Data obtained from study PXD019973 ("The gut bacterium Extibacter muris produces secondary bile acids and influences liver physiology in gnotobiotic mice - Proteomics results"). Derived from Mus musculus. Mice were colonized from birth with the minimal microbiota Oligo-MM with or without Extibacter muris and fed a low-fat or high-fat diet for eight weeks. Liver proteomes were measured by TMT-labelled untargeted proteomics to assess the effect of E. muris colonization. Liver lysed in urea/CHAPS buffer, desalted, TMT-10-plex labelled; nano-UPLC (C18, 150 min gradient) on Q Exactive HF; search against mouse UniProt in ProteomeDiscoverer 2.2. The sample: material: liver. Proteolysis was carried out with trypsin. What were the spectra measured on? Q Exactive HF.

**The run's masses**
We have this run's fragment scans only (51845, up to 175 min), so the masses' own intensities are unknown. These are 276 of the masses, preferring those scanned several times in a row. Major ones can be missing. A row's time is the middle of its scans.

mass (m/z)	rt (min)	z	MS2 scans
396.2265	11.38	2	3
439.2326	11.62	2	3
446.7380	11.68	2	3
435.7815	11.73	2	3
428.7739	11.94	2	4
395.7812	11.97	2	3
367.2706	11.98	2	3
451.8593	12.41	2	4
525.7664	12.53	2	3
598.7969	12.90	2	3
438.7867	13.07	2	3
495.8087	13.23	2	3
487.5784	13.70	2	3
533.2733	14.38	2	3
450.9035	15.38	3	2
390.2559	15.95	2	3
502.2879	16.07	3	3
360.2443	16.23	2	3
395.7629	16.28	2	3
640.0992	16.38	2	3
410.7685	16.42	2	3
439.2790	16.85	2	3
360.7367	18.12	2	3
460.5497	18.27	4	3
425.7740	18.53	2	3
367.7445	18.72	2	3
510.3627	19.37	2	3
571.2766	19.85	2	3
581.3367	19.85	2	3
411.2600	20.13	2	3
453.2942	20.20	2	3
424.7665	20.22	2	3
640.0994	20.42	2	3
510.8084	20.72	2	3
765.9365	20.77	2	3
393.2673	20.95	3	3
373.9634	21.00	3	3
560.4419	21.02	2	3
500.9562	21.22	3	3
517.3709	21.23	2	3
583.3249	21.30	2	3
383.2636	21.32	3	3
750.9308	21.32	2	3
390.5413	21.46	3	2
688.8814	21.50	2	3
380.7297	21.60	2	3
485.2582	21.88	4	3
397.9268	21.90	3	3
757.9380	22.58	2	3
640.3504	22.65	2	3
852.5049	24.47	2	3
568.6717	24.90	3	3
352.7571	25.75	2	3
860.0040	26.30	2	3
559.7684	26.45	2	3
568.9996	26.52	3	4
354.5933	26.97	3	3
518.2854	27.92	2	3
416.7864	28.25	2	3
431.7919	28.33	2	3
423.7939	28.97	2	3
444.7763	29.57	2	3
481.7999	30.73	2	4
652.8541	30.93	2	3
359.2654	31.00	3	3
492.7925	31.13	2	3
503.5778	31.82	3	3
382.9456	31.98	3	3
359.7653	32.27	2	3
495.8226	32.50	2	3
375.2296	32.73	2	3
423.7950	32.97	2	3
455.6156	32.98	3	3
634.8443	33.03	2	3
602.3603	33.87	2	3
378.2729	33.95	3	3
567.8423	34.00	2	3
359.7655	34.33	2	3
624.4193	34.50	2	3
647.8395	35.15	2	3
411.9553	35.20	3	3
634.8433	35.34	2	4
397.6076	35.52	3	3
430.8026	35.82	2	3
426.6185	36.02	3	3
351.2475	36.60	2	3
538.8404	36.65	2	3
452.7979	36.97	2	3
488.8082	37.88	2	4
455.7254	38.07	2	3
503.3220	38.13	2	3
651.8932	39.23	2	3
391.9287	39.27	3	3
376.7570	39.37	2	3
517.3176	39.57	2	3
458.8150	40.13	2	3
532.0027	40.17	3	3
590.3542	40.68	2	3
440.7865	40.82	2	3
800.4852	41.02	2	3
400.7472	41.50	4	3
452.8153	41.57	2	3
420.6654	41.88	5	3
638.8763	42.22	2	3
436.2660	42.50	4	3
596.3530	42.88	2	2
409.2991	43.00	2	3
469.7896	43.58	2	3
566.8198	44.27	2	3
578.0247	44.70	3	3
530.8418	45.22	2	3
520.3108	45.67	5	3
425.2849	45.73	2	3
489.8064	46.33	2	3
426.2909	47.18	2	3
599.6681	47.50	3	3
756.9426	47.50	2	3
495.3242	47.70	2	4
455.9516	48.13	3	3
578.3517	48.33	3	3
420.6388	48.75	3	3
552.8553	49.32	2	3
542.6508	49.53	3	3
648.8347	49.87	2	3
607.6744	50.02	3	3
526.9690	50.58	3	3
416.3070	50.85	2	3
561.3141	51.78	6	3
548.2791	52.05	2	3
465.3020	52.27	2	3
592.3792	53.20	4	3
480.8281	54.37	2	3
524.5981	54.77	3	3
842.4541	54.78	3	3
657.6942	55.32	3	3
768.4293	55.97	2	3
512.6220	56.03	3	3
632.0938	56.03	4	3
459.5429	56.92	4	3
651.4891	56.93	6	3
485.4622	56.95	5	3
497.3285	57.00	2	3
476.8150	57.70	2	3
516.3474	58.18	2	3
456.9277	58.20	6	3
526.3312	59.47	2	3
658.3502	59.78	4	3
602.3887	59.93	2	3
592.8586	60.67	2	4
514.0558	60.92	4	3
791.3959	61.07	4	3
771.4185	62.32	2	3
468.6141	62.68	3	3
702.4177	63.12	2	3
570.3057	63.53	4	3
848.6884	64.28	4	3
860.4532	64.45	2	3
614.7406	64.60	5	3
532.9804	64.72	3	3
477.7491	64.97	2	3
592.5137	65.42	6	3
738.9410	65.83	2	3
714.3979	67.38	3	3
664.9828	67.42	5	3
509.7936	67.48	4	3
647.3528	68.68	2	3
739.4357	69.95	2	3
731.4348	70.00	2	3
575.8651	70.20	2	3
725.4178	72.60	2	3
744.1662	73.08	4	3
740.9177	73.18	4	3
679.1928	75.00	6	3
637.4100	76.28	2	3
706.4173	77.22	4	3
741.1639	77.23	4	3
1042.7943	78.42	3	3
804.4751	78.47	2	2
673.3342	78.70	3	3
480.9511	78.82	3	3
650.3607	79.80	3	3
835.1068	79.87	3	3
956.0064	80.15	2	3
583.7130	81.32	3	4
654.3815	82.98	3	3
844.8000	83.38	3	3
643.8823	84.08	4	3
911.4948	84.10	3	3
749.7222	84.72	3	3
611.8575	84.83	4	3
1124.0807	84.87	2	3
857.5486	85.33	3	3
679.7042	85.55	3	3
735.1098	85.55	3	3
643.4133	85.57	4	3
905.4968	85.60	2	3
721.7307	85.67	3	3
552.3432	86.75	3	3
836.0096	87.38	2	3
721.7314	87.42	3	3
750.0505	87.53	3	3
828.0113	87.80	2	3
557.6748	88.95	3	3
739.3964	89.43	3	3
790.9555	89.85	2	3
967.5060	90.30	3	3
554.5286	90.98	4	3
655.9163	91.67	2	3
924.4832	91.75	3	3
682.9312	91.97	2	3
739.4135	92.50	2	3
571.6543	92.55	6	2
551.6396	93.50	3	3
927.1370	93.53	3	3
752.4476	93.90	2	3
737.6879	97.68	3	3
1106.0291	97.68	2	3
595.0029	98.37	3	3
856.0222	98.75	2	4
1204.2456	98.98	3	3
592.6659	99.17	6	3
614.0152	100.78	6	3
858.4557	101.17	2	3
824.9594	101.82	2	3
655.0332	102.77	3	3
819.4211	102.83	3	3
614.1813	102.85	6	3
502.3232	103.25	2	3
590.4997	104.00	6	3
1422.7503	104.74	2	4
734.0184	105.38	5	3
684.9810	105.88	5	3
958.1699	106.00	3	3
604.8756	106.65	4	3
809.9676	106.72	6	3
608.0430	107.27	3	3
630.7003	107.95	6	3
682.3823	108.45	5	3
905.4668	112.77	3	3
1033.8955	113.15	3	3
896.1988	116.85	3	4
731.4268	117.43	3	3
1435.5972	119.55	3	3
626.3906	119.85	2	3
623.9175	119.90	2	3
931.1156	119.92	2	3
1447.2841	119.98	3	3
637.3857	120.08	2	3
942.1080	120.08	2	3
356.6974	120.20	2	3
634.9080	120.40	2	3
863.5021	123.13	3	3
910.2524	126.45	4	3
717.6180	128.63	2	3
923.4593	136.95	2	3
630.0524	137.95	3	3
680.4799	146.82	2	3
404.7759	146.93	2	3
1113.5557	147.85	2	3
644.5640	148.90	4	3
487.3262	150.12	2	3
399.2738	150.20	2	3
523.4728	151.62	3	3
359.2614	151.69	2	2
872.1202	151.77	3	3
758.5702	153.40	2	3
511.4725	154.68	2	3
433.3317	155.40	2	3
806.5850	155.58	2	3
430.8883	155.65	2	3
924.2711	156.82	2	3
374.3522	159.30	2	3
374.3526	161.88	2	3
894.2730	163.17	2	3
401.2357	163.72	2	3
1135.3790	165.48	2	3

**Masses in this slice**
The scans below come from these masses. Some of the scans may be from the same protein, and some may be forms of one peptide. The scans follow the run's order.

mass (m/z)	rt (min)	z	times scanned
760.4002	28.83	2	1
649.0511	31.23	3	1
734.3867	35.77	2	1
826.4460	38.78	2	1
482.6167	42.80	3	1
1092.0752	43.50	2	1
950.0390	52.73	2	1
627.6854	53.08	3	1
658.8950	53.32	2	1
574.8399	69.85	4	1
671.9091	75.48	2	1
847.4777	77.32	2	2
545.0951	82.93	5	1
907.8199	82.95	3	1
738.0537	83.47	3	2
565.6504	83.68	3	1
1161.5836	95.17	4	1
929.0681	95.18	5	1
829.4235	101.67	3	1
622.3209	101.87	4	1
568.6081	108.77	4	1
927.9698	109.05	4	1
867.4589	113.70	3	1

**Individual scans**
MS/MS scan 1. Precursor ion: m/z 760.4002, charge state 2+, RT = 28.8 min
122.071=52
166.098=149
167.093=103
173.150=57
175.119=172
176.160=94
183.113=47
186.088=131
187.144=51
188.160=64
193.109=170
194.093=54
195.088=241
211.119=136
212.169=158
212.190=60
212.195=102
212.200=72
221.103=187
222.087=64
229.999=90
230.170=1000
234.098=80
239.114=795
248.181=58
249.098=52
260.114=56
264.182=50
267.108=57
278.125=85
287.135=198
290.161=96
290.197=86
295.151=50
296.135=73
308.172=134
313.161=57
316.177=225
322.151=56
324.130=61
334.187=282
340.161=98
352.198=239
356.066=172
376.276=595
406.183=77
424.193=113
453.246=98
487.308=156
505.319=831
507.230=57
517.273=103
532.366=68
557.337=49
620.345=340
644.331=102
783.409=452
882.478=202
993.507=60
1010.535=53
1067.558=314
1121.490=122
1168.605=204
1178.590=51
Suggested sequence: ITHTGQVYDEK[TMT6plex]
Conf.: confident, 99%
Protein: NADH dehydrogenase [ubiquinone] iron-sulfur protein 6, mitochondrial (Ndufs6, P52503)
Marked peaks: 187.144 (a2+) | 230.170 (whole tag) | 278.125 (HTG-H2O internal) | 287.135 (TGQ internal) | 296.135 (HTG internal) | 322.151 (THT-H2O internal) | 334.187 (b3-H2O+) | 340.161 (THT internal) | 352.198 (b3+) | 376.276 (y1+) | 424.193 (HTGQ internal) | 453.246 (b4+) | 487.308 (y2-H2O+) | 505.319 (y2+) | 620.345 (y3+) | 644.331 (y9-H2O++) | 783.409 (y4+) | 882.478 (y5+) | 993.507 (y6-NH3+) | 1010.535 (y6+) | 1067.558 (y7+) | 1168.605 (y8+)

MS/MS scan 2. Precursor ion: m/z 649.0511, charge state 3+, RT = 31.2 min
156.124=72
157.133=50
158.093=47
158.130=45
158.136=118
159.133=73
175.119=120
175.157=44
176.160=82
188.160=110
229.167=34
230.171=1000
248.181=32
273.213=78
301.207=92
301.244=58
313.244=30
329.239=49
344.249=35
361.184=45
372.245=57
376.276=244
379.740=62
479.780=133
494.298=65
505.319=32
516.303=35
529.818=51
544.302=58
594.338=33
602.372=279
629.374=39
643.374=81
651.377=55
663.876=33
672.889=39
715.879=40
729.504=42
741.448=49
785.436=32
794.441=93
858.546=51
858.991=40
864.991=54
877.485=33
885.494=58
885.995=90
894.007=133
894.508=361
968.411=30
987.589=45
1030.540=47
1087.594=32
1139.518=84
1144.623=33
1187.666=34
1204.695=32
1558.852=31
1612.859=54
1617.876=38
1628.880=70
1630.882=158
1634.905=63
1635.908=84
Suggested sequence: [TMT6plex]-AAK[TMT6plex]EEAERPEK[TMT6plex]
Conf.: confident, 99%
Protein: Glucosidase 2 subunit beta (Prkcsh, O08795)
Marked peaks: 230.171 (whole tag) | 273.213 (a1+) | 301.207 (b1+) | 344.249 (a2+) | 372.245 (b2+) | 376.276 (y1+) | 379.740 (y4++) | 479.780 (y6++) | 494.298 (b5++) | 505.319 (y2+) | 529.818 (b6++) | 544.302 (y7++) | 594.338 (b7++) | 602.372 (y3+) | 643.374 (p-NH3+++) | 663.876 (b8-NH3++) | 729.504 (b3+) | 741.448 (y4-NH3+) | 785.436 (b10++) | 858.546 (b4+) | 987.589 (b5+) | 1087.594 (y7+) | 1187.666 (b7+)

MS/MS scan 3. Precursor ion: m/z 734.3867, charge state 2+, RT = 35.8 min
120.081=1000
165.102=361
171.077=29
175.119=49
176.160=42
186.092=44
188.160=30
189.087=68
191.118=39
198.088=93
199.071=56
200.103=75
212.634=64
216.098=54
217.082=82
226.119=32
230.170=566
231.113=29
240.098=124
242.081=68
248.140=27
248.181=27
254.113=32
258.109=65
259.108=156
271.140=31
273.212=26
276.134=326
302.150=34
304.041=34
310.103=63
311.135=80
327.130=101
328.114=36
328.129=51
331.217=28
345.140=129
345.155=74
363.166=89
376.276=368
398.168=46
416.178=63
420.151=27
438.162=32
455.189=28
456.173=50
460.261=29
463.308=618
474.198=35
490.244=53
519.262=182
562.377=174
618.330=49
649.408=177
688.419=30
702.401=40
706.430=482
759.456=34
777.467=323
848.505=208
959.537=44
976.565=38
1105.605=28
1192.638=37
Suggested sequence: FQSEQAAGSVSK[TMT6plex]
Conf.: confident, 99%
Protein: Mitochondrial fission 1 protein (Fis1, Q9CQ92)
Marked peaks: 120.081 (immonium F) | 189.087 (SE-CO internal) | 198.088 (QS-H2O internal) | 199.071 (SE-H2O internal) | 200.103 (QA internal) | 216.098 (QS internal) | 217.082 (SE internal) | 230.170 (whole tag) | 240.098 (EQ-H2O internal) | 248.140 (a2+) | 258.109 (EQ internal) | 259.108 (b2-NH3+) | 271.140 (QAA internal) | 276.134 (b2+) | 327.130 (QSE-H2O internal) | 345.140 (QSE internal) | 345.155 (b3-H2O+) | 363.166 (b3+) | 376.276 (y1+) | 416.178 (SEQA internal) | 463.308 (y2+) | 474.198 (b4-H2O+) | 562.377 (y3+) | 649.408 (y4+) | 688.419 (y5-H2O+) | 706.430 (y5+) | 759.456 (y6-H2O+) | 777.467 (y6+) | 848.505 (y7+) | 959.537 (y8-NH3+) | 976.565 (y8+) | 1105.605 (y9+) | 1192.638 (y10+)

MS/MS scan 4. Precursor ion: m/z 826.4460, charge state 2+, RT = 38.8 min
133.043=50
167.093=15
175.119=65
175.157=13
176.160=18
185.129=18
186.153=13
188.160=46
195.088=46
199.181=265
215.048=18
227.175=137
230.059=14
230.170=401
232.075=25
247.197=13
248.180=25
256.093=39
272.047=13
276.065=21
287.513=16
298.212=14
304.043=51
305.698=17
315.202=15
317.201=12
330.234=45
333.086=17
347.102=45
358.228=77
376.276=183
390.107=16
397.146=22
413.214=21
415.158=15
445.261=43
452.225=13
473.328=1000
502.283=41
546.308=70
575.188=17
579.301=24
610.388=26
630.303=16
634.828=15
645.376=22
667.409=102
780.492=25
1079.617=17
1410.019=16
Suggested sequence: IIAC[Carbamidomethyl]DGGGGALGHPK[TMT6plex]
Conf.: confident, 99%
Protein: NADH dehydrogenase [ubiquinone] iron-sulfur protein 6, mitochondrial (Ndufs6, P52503)
Marked peaks: 133.043 (immonium C(cam)) | 167.093 (GH-CO internal) | 185.129 (IA internal) | 195.088 (GH internal) | 199.181 (a2+) | 227.175 (b2+) | 230.170 (whole tag) | 232.075 (AC[Carbamidomethyl] internal) | 276.065 (C[Carbamidomethyl]D internal) | 298.212 (b3+) | 333.086 (C[Carbamidomethyl]DG internal) | 347.102 (AC[Carbamidomethyl]D internal) | 376.276 (y1+) | 390.107 (C[Carbamidomethyl]DGG internal) | 473.328 (y2+) | 610.388 (y3+) | 667.409 (y4+) | 780.492 (y5+) | 1079.617 (y10+)

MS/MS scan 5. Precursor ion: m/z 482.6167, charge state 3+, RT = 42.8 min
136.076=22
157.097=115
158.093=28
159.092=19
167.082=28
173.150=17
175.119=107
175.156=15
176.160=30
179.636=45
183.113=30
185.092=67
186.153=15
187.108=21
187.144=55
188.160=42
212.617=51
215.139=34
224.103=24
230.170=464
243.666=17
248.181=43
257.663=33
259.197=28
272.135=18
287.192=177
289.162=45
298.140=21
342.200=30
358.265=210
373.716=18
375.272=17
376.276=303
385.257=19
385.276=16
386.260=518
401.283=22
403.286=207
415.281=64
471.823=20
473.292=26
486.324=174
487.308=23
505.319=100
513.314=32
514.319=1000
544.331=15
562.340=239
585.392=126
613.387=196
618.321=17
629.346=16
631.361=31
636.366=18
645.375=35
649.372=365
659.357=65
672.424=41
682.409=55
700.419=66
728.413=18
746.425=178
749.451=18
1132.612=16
Suggested sequence: [TMT6plex]-GVQVSPSGEK[TMT6plex]
Conf.: confident, 99%
Protein: NADH dehydrogenase [ubiquinone] iron-sulfur protein 6, mitochondrial (Ndufs6, P52503)
Marked peaks: 157.097 (SP-CO internal) | 167.082 (SP-H2O internal) | 185.092 (SP internal) | 187.108 (VS internal) | 230.170 (whole tag) | 259.197 (a1+) | 287.192 (b1+) | 358.265 (a2+) | 373.716 (y5++) | 376.276 (y1+) | 386.260 (b2+) | 486.324 (a3+) | 487.308 (y2-H2O+) | 505.319 (y2+) | 514.319 (b3+) | 544.331 (y3-H2O+) | 562.340 (y3+) | 585.392 (a4+) | 613.387 (b4+) | 631.361 (y4-H2O+) | 649.372 (y4+) | 672.424 (a5+) | 682.409 (b5-H2O+) | 700.419 (b5+) | 728.413 (y5-H2O+) | 746.425 (y5+)

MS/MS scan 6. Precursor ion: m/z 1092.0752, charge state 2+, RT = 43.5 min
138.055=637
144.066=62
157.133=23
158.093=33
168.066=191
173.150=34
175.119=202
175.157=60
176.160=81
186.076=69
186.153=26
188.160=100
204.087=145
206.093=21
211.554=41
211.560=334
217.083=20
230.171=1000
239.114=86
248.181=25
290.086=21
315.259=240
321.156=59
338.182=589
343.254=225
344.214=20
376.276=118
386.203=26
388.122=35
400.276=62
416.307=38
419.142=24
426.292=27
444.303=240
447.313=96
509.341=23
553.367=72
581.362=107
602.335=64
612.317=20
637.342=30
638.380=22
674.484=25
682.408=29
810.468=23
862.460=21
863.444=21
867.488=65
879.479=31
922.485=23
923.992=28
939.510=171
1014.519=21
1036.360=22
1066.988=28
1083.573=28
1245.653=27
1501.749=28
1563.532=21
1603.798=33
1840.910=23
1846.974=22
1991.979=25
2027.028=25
Suggested sequence: [TMT6plex]-ITHTGQVYDEK[TMT6plex]DYR
Conf.: confident, 99%
Protein: NADH dehydrogenase [ubiquinone] iron-sulfur protein 6, mitochondrial (Ndufs6, P52503)
Marked peaks: 158.093 (y1-NH3+) | 175.119 (y1+) | 230.171 (whole tag) | 315.259 (a1+) | 321.156 (y2-NH3+) | 338.182 (y2+) | 343.254 (b1+) | 386.203 (TGQV internal) | 416.307 (a2+) | 426.292 (b2-H2O+) | 444.303 (b2+) | 553.367 (a3+) | 581.362 (b3+) | 602.335 (DEK[TMT6plex] internal) | 682.408 (b4+) | 810.468 (y4+) | 867.488 (b6+) | 922.485 (y5-NH3+) | 939.510 (y5+) | 1083.573 (p-NH3++) | 1501.749 (y10+) | 1840.910 (y13+)

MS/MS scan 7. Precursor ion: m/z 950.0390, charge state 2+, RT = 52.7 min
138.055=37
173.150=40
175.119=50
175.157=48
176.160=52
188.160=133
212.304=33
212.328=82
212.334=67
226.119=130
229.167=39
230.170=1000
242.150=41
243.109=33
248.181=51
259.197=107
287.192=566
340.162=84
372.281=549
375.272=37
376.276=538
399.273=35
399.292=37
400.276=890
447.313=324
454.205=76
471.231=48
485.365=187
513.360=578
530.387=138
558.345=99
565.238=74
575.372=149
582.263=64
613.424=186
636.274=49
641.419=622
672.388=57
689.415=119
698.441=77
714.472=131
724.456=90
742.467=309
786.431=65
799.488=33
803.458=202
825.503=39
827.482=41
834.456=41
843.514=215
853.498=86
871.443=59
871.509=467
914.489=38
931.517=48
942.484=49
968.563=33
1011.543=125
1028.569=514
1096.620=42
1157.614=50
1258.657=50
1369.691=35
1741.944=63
Suggested sequence: [TMT6plex]-GLLQTEPQNNQAK[TMT6plex]
Conf.: confident, 99%
Protein: Mitochondrial fission 1 protein (Fis1, Q9CQ92)
Marked peaks: 226.119 (PQ internal) | 230.170 (whole tag) | 242.150 (LQ internal) | 243.109 (QN internal) | 259.197 (a1+) | 287.192 (b1+) | 340.162 (PQN internal) | 372.281 (a2+) | 376.276 (y1+) | 400.276 (b2+) | 447.313 (y2+) | 454.205 (PQNN internal) | 485.365 (a3+) | 513.360 (b3+) | 558.345 (y3-NH3+) | 575.372 (y3+) | 582.263 (PQNNQ internal) | 613.424 (a4+) | 641.419 (b4+) | 672.388 (y4-NH3+) | 689.415 (y4+) | 714.472 (a5+) | 724.456 (b5-H2O+) | 742.467 (b5+) | 786.431 (y5-NH3+) | 803.458 (y5+) | 843.514 (a6+) | 853.498 (b6-H2O+) | 871.509 (b6+) | 914.489 (y6-NH3+) | 931.517 (y6+) | 968.563 (b7+) | 1011.543 (y7-NH3+) | 1028.569 (y7+) | 1096.620 (b8+) | 1157.614 (y8+) | 1258.657 (y9+) | 1369.691 (y10-NH3+)

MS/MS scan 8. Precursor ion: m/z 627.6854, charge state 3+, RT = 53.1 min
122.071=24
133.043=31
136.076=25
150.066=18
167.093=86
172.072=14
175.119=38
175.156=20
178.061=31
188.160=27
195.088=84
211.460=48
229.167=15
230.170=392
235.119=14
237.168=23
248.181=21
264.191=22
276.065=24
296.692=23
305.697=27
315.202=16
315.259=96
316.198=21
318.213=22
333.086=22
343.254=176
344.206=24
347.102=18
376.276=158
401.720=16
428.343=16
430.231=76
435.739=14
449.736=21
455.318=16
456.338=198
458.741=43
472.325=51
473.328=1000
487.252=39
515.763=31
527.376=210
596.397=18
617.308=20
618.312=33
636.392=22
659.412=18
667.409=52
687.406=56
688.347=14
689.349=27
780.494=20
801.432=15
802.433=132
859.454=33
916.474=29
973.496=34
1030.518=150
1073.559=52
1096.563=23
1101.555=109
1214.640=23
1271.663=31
Compared with scan 4, this peptide measures about 229.16 Da heavier. The peaks in common include scan 4's y1+, y2+, y4+ and y5+. Shifted by that mass: that scan's b2+ to 456.338, b3+ to 527.376.
Suggested sequence: [TMT6plex]-IIAC[Carbamidomethyl]DGGGGALGHPK[TMT6plex]
Conf.: confident, 99%
Protein: NADH dehydrogenase [ubiquinone] iron-sulfur protein 6, mitochondrial (Ndufs6, P52503)
Marked peaks: 133.043 (immonium C(cam)) | 167.093 (GH-CO internal) | 172.072 (GGG internal) | 195.088 (GH internal) | 230.170 (whole tag) | 235.119 (HP internal) | 237.168 (y2++) | 276.065 (C[Carbamidomethyl]D internal) | 305.697 (y3++) | 315.259 (a1+) | 333.086 (C[Carbamidomethyl]DG internal) | 343.254 (b1+) | 347.102 (AC[Carbamidomethyl]D internal) | 376.276 (y1+) | 428.343 (a2+) | 455.318 (y2-H2O+) | 456.338 (b2+) | 473.328 (y2+) | 527.376 (b3+) | 659.412 (a4+) | 667.409 (y4+) | 687.406 (b4+) | 780.494 (y5+) | 802.433 (b5+) | 859.454 (b6+) | 916.474 (b7+) | 973.496 (b8+) | 1030.518 (b9+) | 1073.559 (a10+) | 1101.555 (b10+) | 1214.640 (b11+) | 1271.663 (b12+)

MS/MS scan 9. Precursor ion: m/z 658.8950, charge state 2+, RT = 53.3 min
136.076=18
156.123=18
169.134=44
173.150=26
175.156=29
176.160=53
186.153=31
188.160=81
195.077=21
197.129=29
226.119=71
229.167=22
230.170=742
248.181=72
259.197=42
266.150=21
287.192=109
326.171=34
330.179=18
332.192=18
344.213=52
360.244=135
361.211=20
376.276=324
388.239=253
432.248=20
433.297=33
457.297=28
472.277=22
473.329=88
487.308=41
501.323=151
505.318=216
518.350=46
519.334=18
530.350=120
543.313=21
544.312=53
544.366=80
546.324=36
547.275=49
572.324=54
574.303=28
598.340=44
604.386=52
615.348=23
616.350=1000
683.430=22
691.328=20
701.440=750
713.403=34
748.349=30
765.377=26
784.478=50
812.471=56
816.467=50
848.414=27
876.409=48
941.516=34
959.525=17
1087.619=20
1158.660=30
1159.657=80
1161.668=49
Suggested sequence: [TMT6plex]-GTLDPVEK[TMT6plex]
Conf.: confident, 99%
Protein: Heat shock cognate 71 kDa protein (Hspa8, P63017)
Marked peaks: 169.134 (PV-CO internal) | 197.129 (PV internal) | 230.170 (whole tag) | 259.197 (a1+) | 287.192 (b1+) | 326.171 (LDP internal) | 360.244 (a2+) | 376.276 (y1+) | 388.239 (b2+) | 473.329 (a3+) | 487.308 (y2-H2O+) | 501.323 (b3+) | 505.318 (y2+) | 598.340 (b4-H2O+) | 604.386 (y3+) | 616.350 (b4+) | 683.430 (y4-H2O+) | 701.440 (y4+) | 713.403 (b5+) | 784.478 (a6+) | 812.471 (b6+) | 816.467 (y5+) | 941.516 (b7+)

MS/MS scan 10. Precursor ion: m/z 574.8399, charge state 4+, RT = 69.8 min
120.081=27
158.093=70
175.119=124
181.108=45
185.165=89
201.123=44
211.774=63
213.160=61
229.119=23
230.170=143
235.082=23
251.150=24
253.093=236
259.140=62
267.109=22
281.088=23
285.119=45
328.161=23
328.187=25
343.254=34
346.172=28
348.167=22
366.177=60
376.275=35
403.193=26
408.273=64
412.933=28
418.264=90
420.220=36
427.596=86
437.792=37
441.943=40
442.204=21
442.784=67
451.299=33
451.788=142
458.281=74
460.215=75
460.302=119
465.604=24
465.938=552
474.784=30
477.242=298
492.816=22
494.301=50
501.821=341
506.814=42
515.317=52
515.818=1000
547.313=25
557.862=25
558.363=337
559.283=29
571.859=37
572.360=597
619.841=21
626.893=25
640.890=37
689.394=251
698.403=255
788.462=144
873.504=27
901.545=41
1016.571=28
Suggested sequence: [TMT6plex]-LDK[TMT6plex]SQIHDIVLVGGSTR
Conf.: confident, 99%
Protein: Heat shock cognate 71 kDa protein (Hspa8, P63017)
Marked peaks: 158.093 (y1-NH3+) | 175.119 (y1+) | 185.165 (IV-CO internal) | 201.123 (DI-CO internal) | 213.160 (IV internal) | 229.119 (DI internal) | 230.170 (whole tag) | 251.150 (IH internal) | 253.093 (HD internal) | 259.140 (y2-NH3+) | 328.187 (DIV internal) | 343.254 (b1+) | 346.172 (y3-NH3+) | 366.177 (IHD internal) | 403.193 (y4-NH3+) | 408.273 (b3++) | 420.220 (y4+) | 427.596 (b7+++) | 442.784 (b4-H2O++) | 451.788 (b4++) | 458.281 (b2+) | 460.215 (y5-NH3+) | 465.938 (b8+++) | 477.242 (y5+) | 506.814 (b5-H2O++) | 515.818 (b5++) | 559.283 (y6-NH3+) | 572.360 (b6++) | 640.890 (b7++) | 689.394 (y7+) | 698.403 (b8++) | 788.462 (y8+) | 901.545 (y9+) | 1016.571 (y10+)

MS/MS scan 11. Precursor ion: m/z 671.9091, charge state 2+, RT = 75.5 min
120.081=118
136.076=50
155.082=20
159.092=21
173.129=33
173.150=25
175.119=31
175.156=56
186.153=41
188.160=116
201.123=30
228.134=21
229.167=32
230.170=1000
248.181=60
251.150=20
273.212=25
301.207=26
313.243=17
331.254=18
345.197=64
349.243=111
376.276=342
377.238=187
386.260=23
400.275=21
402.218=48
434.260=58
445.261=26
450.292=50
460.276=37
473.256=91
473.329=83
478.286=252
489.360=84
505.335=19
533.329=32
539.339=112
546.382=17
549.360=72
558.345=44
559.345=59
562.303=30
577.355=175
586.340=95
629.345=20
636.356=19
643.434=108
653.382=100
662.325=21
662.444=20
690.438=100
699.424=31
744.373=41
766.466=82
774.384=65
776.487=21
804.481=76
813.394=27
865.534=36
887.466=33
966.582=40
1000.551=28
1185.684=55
Suggested sequence: [TMT6plex]-FTVLNYK[TMT6plex]
Conf.: confident, 99%
Protein: Prostaglandin reductase 2 (Ptgr2, Q8VDQ1)
Marked peaks: 120.081 (immonium F) | 136.076 (immonium Y) | 173.129 (TV-CO internal) | 201.123 (TV internal) | 228.134 (LN internal) | 230.170 (whole tag) | 349.243 (a1+) | 376.276 (y1+) | 377.238 (b1+) | 450.292 (a2+) | 460.276 (b2-H2O+) | 478.286 (b2+) | 539.339 (y2+) | 549.360 (a3+) | 559.345 (b3-H2O+) | 577.355 (b3+) | 636.356 (y3-NH3+) | 653.382 (y3+) | 662.444 (a4+) | 690.438 (b4+) | 766.466 (y4+) | 776.487 (a5+) | 804.481 (b5+) | 865.534 (y5+) | 966.582 (y6+)

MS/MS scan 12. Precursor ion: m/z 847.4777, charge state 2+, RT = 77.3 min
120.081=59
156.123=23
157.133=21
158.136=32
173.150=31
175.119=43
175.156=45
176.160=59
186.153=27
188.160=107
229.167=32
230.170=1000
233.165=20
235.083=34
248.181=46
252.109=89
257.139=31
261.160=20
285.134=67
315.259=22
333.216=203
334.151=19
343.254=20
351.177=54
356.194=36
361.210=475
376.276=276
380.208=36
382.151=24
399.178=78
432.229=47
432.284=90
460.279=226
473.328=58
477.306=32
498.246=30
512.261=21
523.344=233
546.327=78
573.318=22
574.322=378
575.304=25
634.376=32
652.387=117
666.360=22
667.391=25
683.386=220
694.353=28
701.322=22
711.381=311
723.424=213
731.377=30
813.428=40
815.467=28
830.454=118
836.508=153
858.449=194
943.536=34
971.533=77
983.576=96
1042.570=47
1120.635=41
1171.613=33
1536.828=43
Suggested sequence: [TMT6plex]-MVNHFIAEFK[TMT6plex]
Conf.: confident, 99%
Protein: Heat shock cognate 71 kDa protein (Hspa8, P63017)
Marked peaks: 120.081 (immonium F) | 230.170 (whole tag) | 233.165 (FI-CO internal) | 252.109 (NH internal) | 257.139 (HF-CO internal) | 261.160 (FI internal) | 285.134 (HF internal) | 333.216 (a1+) | 351.177 (VNH internal) | 361.210 (b1+) | 376.276 (y1+) | 399.178 (NHF internal) | 432.284 (a2+) | 460.279 (b2+) | 498.246 (VNHF internal) | 512.261 (NHFI internal) | 523.344 (y2+) | 546.327 (a3+) | 574.322 (b3+) | 634.376 (y3-H2O+) | 652.387 (y3+) | 683.386 (a4+) | 694.353 (b4-NH3+) | 711.381 (b4+) | 723.424 (y4+) | 830.454 (a5+) | 836.508 (y5+) | 858.449 (b5+) | 943.536 (a6+) | 971.533 (b6+) | 983.576 (y6+) | 1042.570 (b7+) | 1120.635 (y7+) | 1171.613 (b8+)

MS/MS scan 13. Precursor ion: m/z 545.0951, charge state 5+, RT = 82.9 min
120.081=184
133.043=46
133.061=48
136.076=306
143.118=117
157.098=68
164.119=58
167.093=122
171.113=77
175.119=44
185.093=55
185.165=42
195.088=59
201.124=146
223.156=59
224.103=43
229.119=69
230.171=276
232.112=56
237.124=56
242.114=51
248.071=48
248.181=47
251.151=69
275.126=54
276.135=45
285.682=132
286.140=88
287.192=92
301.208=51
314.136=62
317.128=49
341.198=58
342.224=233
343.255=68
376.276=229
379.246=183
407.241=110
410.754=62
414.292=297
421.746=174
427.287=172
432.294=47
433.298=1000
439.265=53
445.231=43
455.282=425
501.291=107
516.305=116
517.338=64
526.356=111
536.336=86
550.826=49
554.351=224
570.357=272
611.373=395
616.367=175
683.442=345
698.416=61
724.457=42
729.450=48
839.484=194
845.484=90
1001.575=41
Suggested sequence: [TMT6plex]-GPAVGIDLGTTYSC[Carbamidomethyl]VGVFQHGK[TMT6plex]
Conf.: confident, 99%
Protein: Heat shock cognate 71 kDa protein (Hspa8, P63017)
Marked peaks: 120.081 (immonium F) | 133.043 (immonium C(cam)) | 136.076 (immonium Y) | 143.118 (AV-CO internal) | 157.098 (VG internal) | 167.093 (HG-CO internal) | 171.113 (AV internal) | 195.088 (HG internal) | 201.124 (ID-CO internal) | 229.119 (ID internal) | 230.171 (whole tag) | 248.071 (SC[Carbamidomethyl] internal) | 276.135 (FQ internal) | 285.682 (y3++) | 286.140 (GID internal) | 287.192 (b1+) | 317.128 (C[Carbamidomethyl]VG internal) | 341.198 (y4-NH3++) | 376.276 (y1+) | 427.287 (a3+) | 433.298 (y2+) | 455.282 (b3+) | 501.291 (y7++) | 526.356 (a4+) | 536.336 (b4-H2O+) | 550.826 (y8++) | 554.351 (b4+) | 570.357 (y3+) | 611.373 (b5+) | 698.416 (y4+) | 724.457 (b6+) | 839.484 (b7+) | 845.484 (y5+) | 1001.575 (y7+)

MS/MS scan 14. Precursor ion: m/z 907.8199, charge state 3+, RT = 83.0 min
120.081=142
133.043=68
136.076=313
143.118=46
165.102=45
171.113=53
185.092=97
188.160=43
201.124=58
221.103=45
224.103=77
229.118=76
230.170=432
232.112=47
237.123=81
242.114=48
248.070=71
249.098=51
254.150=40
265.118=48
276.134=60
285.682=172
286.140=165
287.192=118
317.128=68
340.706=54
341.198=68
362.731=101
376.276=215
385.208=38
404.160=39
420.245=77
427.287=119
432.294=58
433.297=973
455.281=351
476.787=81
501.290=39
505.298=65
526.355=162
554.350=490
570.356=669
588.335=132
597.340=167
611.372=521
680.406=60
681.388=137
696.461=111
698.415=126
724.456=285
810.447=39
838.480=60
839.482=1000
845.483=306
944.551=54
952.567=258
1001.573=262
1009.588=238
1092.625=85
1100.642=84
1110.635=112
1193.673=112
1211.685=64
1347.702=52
The same neutral mass as scan 13, in a different charge state and at about the same time. The peaks in common include scan 13's y1+, y2+, y3+, y3++, y4+, y5+, y7+ and y7++.
Suggested sequence: [TMT6plex]-GPAVGIDLGTTYSC[Carbamidomethyl]VGVFQHGK[TMT6plex]
Conf.: confident, 99%
Protein: Heat shock cognate 71 kDa protein (Hspa8, P63017)
Marked peaks: 120.081 (immonium F) | 133.043 (immonium C(cam)) | 136.076 (immonium Y) | 143.118 (AV-CO internal) | 171.113 (AV internal) | 201.124 (ID-CO internal) | 229.118 (ID internal) | 230.170 (whole tag) | 237.123 (TY-CO internal) | 248.070 (SC[Carbamidomethyl] internal) | 265.118 (TY internal) | 276.134 (FQ internal) | 285.682 (y3++) | 286.140 (GID internal) | 287.192 (b1+) | 317.128 (C[Carbamidomethyl]VG internal) | 341.198 (y4-NH3++) | 376.276 (y1+) | 385.208 (VGID internal) | 404.160 (SC[Carbamidomethyl]VG internal) | 427.287 (a3+) | 433.297 (y2+) | 455.281 (b3+) | 501.290 (y7++) | 526.355 (a4+) | 554.350 (b4+) | 570.356 (y3+) | 611.372 (b5+) | 680.406 (y4-H2O+) | 681.388 (y4-NH3+) | 696.461 (a6+) | 698.415 (y4+) | 724.456 (b6+) | 839.482 (b7+) | 845.483 (y5+) | 944.551 (y6+) | 952.567 (b8+) | 1001.573 (y7+) | 1009.588 (b9+) | 1092.625 (b10-H2O+) | 1100.642 (y8+) | 1110.635 (b10+) | 1193.673 (b11-H2O+) | 1211.685 (b11+) | 1347.702 (y10+)

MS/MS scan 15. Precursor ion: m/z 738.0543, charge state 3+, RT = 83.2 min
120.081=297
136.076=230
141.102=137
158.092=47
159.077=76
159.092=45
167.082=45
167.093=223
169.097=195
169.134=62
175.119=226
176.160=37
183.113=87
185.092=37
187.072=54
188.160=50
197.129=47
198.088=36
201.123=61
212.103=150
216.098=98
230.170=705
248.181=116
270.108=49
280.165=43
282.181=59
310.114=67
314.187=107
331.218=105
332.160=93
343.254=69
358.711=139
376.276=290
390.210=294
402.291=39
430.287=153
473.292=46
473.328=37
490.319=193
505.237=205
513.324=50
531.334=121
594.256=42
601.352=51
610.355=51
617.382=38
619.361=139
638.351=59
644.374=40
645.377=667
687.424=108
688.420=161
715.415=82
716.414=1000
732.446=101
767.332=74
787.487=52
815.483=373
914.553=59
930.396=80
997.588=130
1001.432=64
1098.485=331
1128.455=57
Suggested sequence: [TMT6plex]-TVTNAVVTVPAYFN[Deamidated]DSQR
Conf.: confident, 98%
Protein: Heat shock cognate 71 kDa protein (Hspa8, P63017)
Marked peaks: 120.081 (immonium F) | 136.076 (immonium Y) | 141.102 (PA-CO internal) | 158.092 (y1-NH3+) | 169.097 (PA internal) | 169.134 (VP-CO internal) | 175.119 (y1+) | 183.113 (VT-H2O internal) | 197.129 (VP internal) | 198.088 (TN-H2O internal) | 201.123 (VT internal) | 216.098 (TN internal) | 230.170 (whole tag) | 331.218 (b1+) | 332.160 (PAY internal) | 390.210 (y3+) | 402.291 (a2+) | 430.287 (b2+) | 505.237 (y4+) | 513.324 (b3-H2O+) | 531.334 (b3+) | 594.256 (PAYFN[Deamidated] internal) | 617.382 (a4+) | 645.377 (b4+) | 688.420 (a5+) | 716.414 (b5+) | 767.332 (y6+) | 787.487 (a6+) | 815.483 (b6+) | 914.553 (b7+) | 930.396 (y7+) | 997.588 (b8-H2O+) | 1001.432 (y8+) | 1098.485 (y9+)

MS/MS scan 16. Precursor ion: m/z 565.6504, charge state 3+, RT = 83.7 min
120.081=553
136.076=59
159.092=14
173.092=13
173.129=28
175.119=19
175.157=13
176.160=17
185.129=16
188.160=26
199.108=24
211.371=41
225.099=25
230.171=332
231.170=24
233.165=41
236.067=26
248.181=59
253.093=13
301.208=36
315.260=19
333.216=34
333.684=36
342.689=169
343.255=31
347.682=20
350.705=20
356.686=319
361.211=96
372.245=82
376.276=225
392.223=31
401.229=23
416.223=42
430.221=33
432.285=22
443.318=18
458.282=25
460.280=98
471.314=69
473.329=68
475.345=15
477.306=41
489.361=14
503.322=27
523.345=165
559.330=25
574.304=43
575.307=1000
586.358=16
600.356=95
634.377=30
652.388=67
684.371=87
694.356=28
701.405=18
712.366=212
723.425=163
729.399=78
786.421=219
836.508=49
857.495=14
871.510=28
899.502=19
Relative to scan 12, the neutral mass is about 0.99 Da heavier. The peaks in common include scan 12's b1+, b2+, y1+, y2+, y3+, y4+ and y5+. Shifted by that mass: that scan's b3+ to 575.307, b4+ to 712.366.
Suggested sequence: [TMT6plex]-MVN[Deamidated]HFIAEFK[TMT6plex]
Conf.: confident, 99%
Protein: Heat shock cognate 71 kDa protein (Hspa8, P63017)
Marked peaks: 120.081 (immonium F) | 185.129 (IA internal) | 225.099 (N[Deamidated]H-CO internal) | 230.171 (whole tag) | 253.093 (N[Deamidated]H internal) | 333.216 (a1+) | 347.682 (b4-H2O++) | 356.686 (b4++) | 361.211 (b1+) | 376.276 (y1+) | 430.221 (b5++) | 432.285 (a2+) | 460.280 (b2+) | 523.345 (y2+) | 575.307 (b3+) | 634.377 (y3-H2O+) | 652.388 (y3+) | 684.371 (a4+) | 694.356 (b4-H2O+) | 712.366 (b4+) | 723.425 (y4+) | 836.508 (y5+)

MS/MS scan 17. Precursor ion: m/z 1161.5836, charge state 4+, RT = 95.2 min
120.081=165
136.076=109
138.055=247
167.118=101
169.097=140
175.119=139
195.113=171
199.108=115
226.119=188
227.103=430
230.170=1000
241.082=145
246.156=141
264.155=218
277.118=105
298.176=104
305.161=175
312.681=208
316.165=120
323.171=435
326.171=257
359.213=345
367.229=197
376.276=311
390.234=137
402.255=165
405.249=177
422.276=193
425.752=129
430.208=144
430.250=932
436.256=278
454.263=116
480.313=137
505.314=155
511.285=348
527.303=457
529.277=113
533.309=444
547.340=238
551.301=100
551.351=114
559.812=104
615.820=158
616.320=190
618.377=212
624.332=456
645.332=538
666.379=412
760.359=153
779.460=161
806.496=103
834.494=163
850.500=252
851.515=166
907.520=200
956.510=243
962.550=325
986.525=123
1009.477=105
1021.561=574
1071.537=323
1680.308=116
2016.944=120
Suggested sequence: [TMT6plex]-EAPPPLQPPQPPSPTEDEK[TMT6plex]MPPYDEETQAIIDAAQEAR as its M+2 isotope
Conf.: probable, 85%
Protein: Glucosidase 2 subunit beta (Prkcsh, O08795)
Marked peaks: 136.076 (immonium Y) | 175.119 (y1+) | 230.170 (whole tag) | 246.156 (y2+) | 323.171 (y6++) | 359.213 (b1+) | 402.255 (a2+) | 405.249 (PPPL internal) | 430.250 (b2+) | 436.256 (PPLQ internal) | 527.303 (b3+) | 533.309 (PPPLQ internal) | 645.332 (y6+) | 760.359 (y7+) | 806.496 (a6+) | 834.494 (b6+) | 962.550 (b7+) | 986.525 (y9+) | 1071.537 (y37++++) | 2016.944 (y18+)

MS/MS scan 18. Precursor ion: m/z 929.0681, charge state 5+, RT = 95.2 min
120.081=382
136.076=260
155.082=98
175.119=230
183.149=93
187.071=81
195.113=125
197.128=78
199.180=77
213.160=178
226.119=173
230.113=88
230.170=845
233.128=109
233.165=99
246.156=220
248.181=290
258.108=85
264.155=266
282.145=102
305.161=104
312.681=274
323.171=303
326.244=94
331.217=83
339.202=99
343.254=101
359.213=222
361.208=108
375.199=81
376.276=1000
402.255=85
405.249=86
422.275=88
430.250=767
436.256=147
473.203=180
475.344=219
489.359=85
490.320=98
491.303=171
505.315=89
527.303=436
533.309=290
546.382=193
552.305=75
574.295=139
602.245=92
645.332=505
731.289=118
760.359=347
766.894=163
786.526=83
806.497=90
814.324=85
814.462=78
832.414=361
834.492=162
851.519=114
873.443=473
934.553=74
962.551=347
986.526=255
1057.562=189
Suggested sequence: [TMT6plex]-EAPPPLQPPQPPSPTEDEK[TMT6plex]MPPYDEETQAIIDAAQEAR
Conf.: probable, 90%
Protein: Glucosidase 2 subunit beta (Prkcsh, O08795)
Marked peaks: 136.076 (immonium Y) | 175.119 (y1+) | 230.170 (whole tag) | 246.156 (y2+) | 258.108 (DAA internal) | 282.145 (PPS internal) | 323.171 (y6++) | 331.217 (a1+) | 339.202 (PLQ internal) | 359.213 (b1+) | 375.199 (y3+) | 402.255 (a2+) | 405.249 (PPPL internal) | 430.250 (b2+) | 436.256 (PPLQ internal) | 473.203 (PPYD internal) | 527.303 (b3+) | 533.309 (PPPLQ internal) | 574.295 (y5+) | 602.245 (PPYDE internal) | 645.332 (y6+) | 731.289 (PPYDEE internal) | 760.359 (y7+) | 806.497 (a6+) | 834.492 (b6+) | 873.443 (y8+) | 934.553 (a7+) | 962.551 (b7+) | 986.526 (y9+) | 1057.562 (y10+)

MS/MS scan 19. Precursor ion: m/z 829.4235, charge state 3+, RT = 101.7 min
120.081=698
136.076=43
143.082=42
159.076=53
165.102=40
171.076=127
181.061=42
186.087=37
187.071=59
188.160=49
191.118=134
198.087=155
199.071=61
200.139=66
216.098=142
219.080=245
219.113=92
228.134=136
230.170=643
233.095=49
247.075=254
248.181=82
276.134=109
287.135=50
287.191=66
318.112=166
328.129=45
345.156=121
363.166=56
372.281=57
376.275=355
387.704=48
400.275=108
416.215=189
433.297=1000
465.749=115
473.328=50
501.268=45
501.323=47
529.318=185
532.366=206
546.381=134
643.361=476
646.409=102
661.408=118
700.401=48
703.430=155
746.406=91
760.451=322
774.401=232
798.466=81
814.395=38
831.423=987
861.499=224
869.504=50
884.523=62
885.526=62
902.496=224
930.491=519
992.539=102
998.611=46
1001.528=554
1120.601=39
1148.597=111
Suggested sequence: [TMT6plex]-GLENMGVAFQSMMTGGNVGK[TMT6plex]
Conf.: confident, 99%
Protein: Prostaglandin reductase 2 (Ptgr2, Q8VDQ1)
Marked peaks: 120.081 (immonium F) | 159.076 (TG internal) | 191.118 (AF-CO internal) | 198.087 (QS-H2O internal) | 216.098 (QS internal) | 219.080 (SM internal) | 219.113 (AF internal) | 228.134 (GVA internal) | 230.170 (whole tag) | 233.095 (MT internal) | 276.134 (FQ internal) | 287.191 (b1+) | 345.156 (FQS-H2O internal) | 363.166 (FQS internal) | 372.281 (a2+) | 376.275 (y1+) | 400.275 (b2+) | 433.297 (y2+) | 501.323 (a3+) | 529.318 (b3+) | 532.366 (y3+) | 643.361 (b4+) | 646.409 (y4+) | 703.430 (y5+) | 746.406 (a5+) | 760.451 (y6+) | 774.401 (b5+) | 814.395 (b6-NH3+) | 831.423 (b6+) | 861.499 (y7+) | 902.496 (a7+) | 930.491 (b7+) | 992.539 (y8+) | 1001.528 (b8+) | 1120.601 (a9+) | 1148.597 (b9+)

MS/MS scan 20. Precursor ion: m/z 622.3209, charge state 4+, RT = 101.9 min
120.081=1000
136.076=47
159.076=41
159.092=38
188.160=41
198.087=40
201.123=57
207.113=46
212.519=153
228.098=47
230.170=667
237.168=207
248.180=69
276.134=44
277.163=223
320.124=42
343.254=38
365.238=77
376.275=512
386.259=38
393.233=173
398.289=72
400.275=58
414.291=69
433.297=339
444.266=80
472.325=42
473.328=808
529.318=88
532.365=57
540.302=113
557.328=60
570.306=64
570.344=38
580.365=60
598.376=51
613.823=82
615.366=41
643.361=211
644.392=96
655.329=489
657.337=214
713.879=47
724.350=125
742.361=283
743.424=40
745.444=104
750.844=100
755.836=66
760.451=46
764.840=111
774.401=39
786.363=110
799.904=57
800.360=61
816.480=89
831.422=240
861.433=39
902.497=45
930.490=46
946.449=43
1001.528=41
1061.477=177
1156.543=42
Same neutral mass as scan 19, at another charge and at about the same time. Shared peaks include that scan's b5+, b6+, b7+, b8+, y1+, y2+, y3+ and y6+.
Suggested sequence: [TMT6plex]-GLENMGVAFQSMMTGGNVGK[TMT6plex]
Conf.: confident, 99%
Protein: Prostaglandin reductase 2 (Ptgr2, Q8VDQ1)
Marked peaks: 120.081 (immonium F) | 230.170 (whole tag) | 376.275 (y1+) | 400.275 (b2+) | 433.297 (y2+) | 529.318 (b3+) | 532.365 (y3+) | 615.366 (a4+) | 643.361 (b4+) | 743.424 (y6-NH3+) | 760.451 (y6+) | 774.401 (b5+) | 831.422 (b6+) | 902.497 (a7+) | 930.490 (b7+) | 1001.528 (b8+)

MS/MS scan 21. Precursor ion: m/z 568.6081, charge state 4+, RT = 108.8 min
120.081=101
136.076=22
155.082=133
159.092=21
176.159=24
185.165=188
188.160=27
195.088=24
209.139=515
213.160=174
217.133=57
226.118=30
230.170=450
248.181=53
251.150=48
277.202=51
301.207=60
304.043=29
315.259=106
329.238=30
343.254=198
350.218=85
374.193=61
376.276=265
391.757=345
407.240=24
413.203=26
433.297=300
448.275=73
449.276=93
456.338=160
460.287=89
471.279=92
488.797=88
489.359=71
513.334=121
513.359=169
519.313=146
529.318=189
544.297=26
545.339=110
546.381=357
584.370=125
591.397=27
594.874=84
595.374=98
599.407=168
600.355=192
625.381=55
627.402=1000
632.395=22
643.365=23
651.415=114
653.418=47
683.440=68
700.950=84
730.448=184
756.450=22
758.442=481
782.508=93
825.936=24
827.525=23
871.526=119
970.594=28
Suggested sequence: [TMT6plex]-LLGNMIVIVLRHHLGK[TMT6plex]
Conf.: likely, 75%
Marked peaks: 185.165 (IV-CO internal) | 213.160 (IV internal) | 230.170 (whole tag) | 251.150 (HL internal) | 315.259 (a1+) | 343.254 (b1+) | 376.276 (y1+) | 433.297 (y2+) | 456.338 (b2+) | 513.359 (b3+) | 545.339 (y7++) | 546.381 (y3+) | 594.874 (y8++) | 595.374 (y8++ isotope) | 599.407 (a4+) | 627.402 (b4+) | 651.415 (y9++) | 683.440 (y4+) | 700.950 (y10++) | 730.448 (a5+) | 758.442 (b5+) | 871.526 (b6+) | 970.594 (b7+)

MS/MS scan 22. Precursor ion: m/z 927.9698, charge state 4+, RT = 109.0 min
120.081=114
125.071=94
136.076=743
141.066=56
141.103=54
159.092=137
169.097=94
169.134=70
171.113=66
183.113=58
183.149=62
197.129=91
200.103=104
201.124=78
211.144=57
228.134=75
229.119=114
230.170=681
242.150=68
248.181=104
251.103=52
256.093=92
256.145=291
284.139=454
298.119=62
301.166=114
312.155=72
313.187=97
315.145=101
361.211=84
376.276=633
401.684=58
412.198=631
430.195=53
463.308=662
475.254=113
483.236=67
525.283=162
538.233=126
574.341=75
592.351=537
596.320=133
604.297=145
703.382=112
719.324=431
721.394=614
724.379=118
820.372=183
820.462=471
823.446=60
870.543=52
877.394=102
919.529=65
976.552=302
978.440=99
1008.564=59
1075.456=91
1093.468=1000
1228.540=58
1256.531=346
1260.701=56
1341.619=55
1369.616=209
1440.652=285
Suggested sequence: [TMT6plex]-MNEDTGTDYLAPWQLAQVADGGGIGVVEESK[TMT6plex]
Conf.: confident, 99%
Protein: Prostaglandin reductase 2 (Ptgr2, Q8VDQ1)
Marked peaks: 136.076 (immonium Y) | 141.103 (AP-CO internal) | 159.092 (immonium W) | 169.097 (AP internal) | 171.113 (VA internal) | 200.103 (AQ internal) | 201.124 (VE-CO internal) | 228.134 (QV internal) | 229.119 (VE internal) | 230.170 (whole tag) | 242.150 (QL internal) | 256.145 (PW-CO internal) | 284.139 (PW internal) | 313.187 (QLA internal) | 315.145 (WQ internal) | 361.211 (b1+) | 376.276 (y1+) | 412.198 (PWQ internal) | 463.308 (y2+) | 475.254 (b2+) | 483.236 (APWQ internal) | 525.283 (PWQL internal) | 574.341 (y3-H2O+) | 592.351 (y3+) | 596.320 (PWQLA internal) | 604.297 (b3+) | 703.382 (y4-H2O+) | 719.324 (b4+) | 721.394 (y4+) | 724.379 (PWQLAQ internal) | 820.372 (b5+) | 820.462 (y5+) | 877.394 (b6+) | 919.529 (y6+) | 976.552 (y7+) | 978.440 (b7+) | 1075.456 (b8-H2O+) | 1093.468 (b8+) | 1228.540 (a9+) | 1256.531 (b9+) | 1260.701 (y11+) | 1341.619 (a10+) | 1369.616 (b10+) | 1440.652 (b11+)

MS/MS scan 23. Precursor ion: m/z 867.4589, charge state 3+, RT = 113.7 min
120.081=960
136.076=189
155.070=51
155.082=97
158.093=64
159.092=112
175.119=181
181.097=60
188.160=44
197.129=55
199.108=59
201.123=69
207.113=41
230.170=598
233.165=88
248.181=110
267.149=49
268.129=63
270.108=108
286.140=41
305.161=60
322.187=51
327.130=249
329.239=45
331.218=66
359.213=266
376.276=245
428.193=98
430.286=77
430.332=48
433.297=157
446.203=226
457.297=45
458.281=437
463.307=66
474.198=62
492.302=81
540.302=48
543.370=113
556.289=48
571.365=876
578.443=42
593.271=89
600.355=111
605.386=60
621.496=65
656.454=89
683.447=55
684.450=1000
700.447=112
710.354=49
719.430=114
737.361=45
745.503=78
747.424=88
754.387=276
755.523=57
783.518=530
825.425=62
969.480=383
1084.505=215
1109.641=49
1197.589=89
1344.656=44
Suggested sequence: [TMT6plex]-EVLLVPGN[Deamidated]GFFIDGSAPTSFFR
Conf.: probable, 90%
Protein: Kynurenine/alpha-aminoadipate aminotransferase, mitochondrial (Aadat, Q9WVM8)
Marked peaks: 120.081 (immonium F) | 155.082 (PG internal) | 158.093 (y1-NH3+) | 175.119 (y1+) | 181.097 (PT-H2O internal) | 197.129 (VP internal) | 199.108 (PT internal) | 230.170 (whole tag) | 270.108 (PGN[Deamidated] internal) | 286.140 (IDG internal) | 305.161 (y2-NH3+) | 322.187 (y2+) | 327.130 (PGN[Deamidated]G internal) | 331.218 (a1+) | 359.213 (b1+) | 430.286 (a2+) | 458.281 (b2+) | 474.198 (PGN[Deamidated]GF internal) | 543.370 (a3+) | 556.289 (y4+) | 571.365 (b3+) | 656.454 (a4+) | 684.450 (b4+) | 737.361 (y6-NH3+) | 754.387 (y6+) | 755.523 (a5+) | 783.518 (b5+) | 825.425 (y7+) | 969.480 (y9+) | 1084.505 (y10+) | 1109.641 (b9+) | 1197.589 (y11+) | 1344.656 (y12+)

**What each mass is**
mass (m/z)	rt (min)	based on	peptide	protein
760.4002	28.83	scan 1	ITHTGQVYDEK[TMT6plex]	Ndufs6
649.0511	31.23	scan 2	[TMT6plex]-AAK[TMT6plex]EEAERPEK[TMT6plex]	Prkcsh
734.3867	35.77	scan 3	FQSEQAAGSVSK[TMT6plex]	Fis1
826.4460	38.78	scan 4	IIAC[Carbamidomethyl]DGGGGALGHPK[TMT6plex]	Ndufs6
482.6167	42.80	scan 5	[TMT6plex]-GVQVSPSGEK[TMT6plex]	Ndufs6
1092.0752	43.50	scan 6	[TMT6plex]-ITHTGQVYDEK[TMT6plex]DYR	Ndufs6
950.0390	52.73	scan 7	[TMT6plex]-GLLQTEPQNNQAK[TMT6plex]	Fis1
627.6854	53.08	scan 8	[TMT6plex]-IIAC[Carbamidomethyl]DGGGGALGHPK[TMT6plex]	Ndufs6
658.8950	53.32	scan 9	[TMT6plex]-GTLDPVEK[TMT6plex]	Hspa8
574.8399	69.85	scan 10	[TMT6plex]-LDK[TMT6plex]SQIHDIVLVGGSTR	Hspa8
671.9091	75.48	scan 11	[TMT6plex]-FTVLNYK[TMT6plex]	Ptgr2
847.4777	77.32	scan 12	[TMT6plex]-MVNHFIAEFK[TMT6plex]	Hspa8
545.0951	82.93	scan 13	[TMT6plex]-GPAVGIDLGTTYSC[Carbamidomethyl]VGVFQHGK[TMT6plex]	Hspa8
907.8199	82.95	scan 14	[TMT6plex]-GPAVGIDLGTTYSC[Carbamidomethyl]VGVFQHGK[TMT6plex]	Hspa8
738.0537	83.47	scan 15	[TMT6plex]-TVTNAVVTVPAYFN[Deamidated]DSQR	Hspa8
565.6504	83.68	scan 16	[TMT6plex]-MVN[Deamidated]HFIAEFK[TMT6plex]	Hspa8
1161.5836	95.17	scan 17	[TMT6plex]-EAPPPLQPPQPPSPTEDEK[TMT6plex]MPPYDEETQAIIDAAQEAR as its M+2 isotope	Prkcsh
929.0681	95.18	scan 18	[TMT6plex]-EAPPPLQPPQPPSPTEDEK[TMT6plex]MPPYDEETQAIIDAAQEAR	Prkcsh
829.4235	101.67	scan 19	[TMT6plex]-GLENMGVAFQSMMTGGNVGK[TMT6plex]	Ptgr2
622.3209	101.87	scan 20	[TMT6plex]-GLENMGVAFQSMMTGGNVGK[TMT6plex]	Ptgr2
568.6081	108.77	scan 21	[TMT6plex]-LLGNMIVIVLRHHLGK[TMT6plex] (uncertain)	-
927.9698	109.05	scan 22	[TMT6plex]-MNEDTGTDYLAPWQLAQVADGGGIGVVEESK[TMT6plex]	Ptgr2
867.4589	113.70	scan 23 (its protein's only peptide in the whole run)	[TMT6plex]-EVLLVPGN[Deamidated]GFFIDGSAPTSFFR	Aadat (rests on one peptide)

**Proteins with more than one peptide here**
- Scans 1, 4, 5, 6 and 8: 4 peptides of NADH dehydrogenase [ubiquinone] iron-sulfur protein 6, mitochondrial (Ndufs6, P52503). These scans cover residues 21-44 and 76-90 of its 116 residues.
- Scans 2, 17 and 18: 2 peptides of Glucosidase 2 subunit beta (Prkcsh, O08795). These scans cover residues 178-188 and 330-367 of its 521 residues.
- Scans 3 and 7: 2 peptides of Mitochondrial fission 1 protein (Fis1, Q9CQ92). These scans cover residues 21-32 and 96-108 of its 152 residues.
- Scans 9, 10, 12, 13, 14, 15 and 16: 5 peptides of Heat shock cognate 71 kDa protein (Hspa8, P63017). These scans cover residues 4-25, 138-155, 237-246, 312-319 and 326-342 of its 646 residues.
- Scans 11, 19, 20 and 22: 3 peptides of Prostaglandin reductase 2 (Ptgr2, Q8VDQ1). These scans cover residues 56-86, 287-293 and 321-340 of its 351 residues.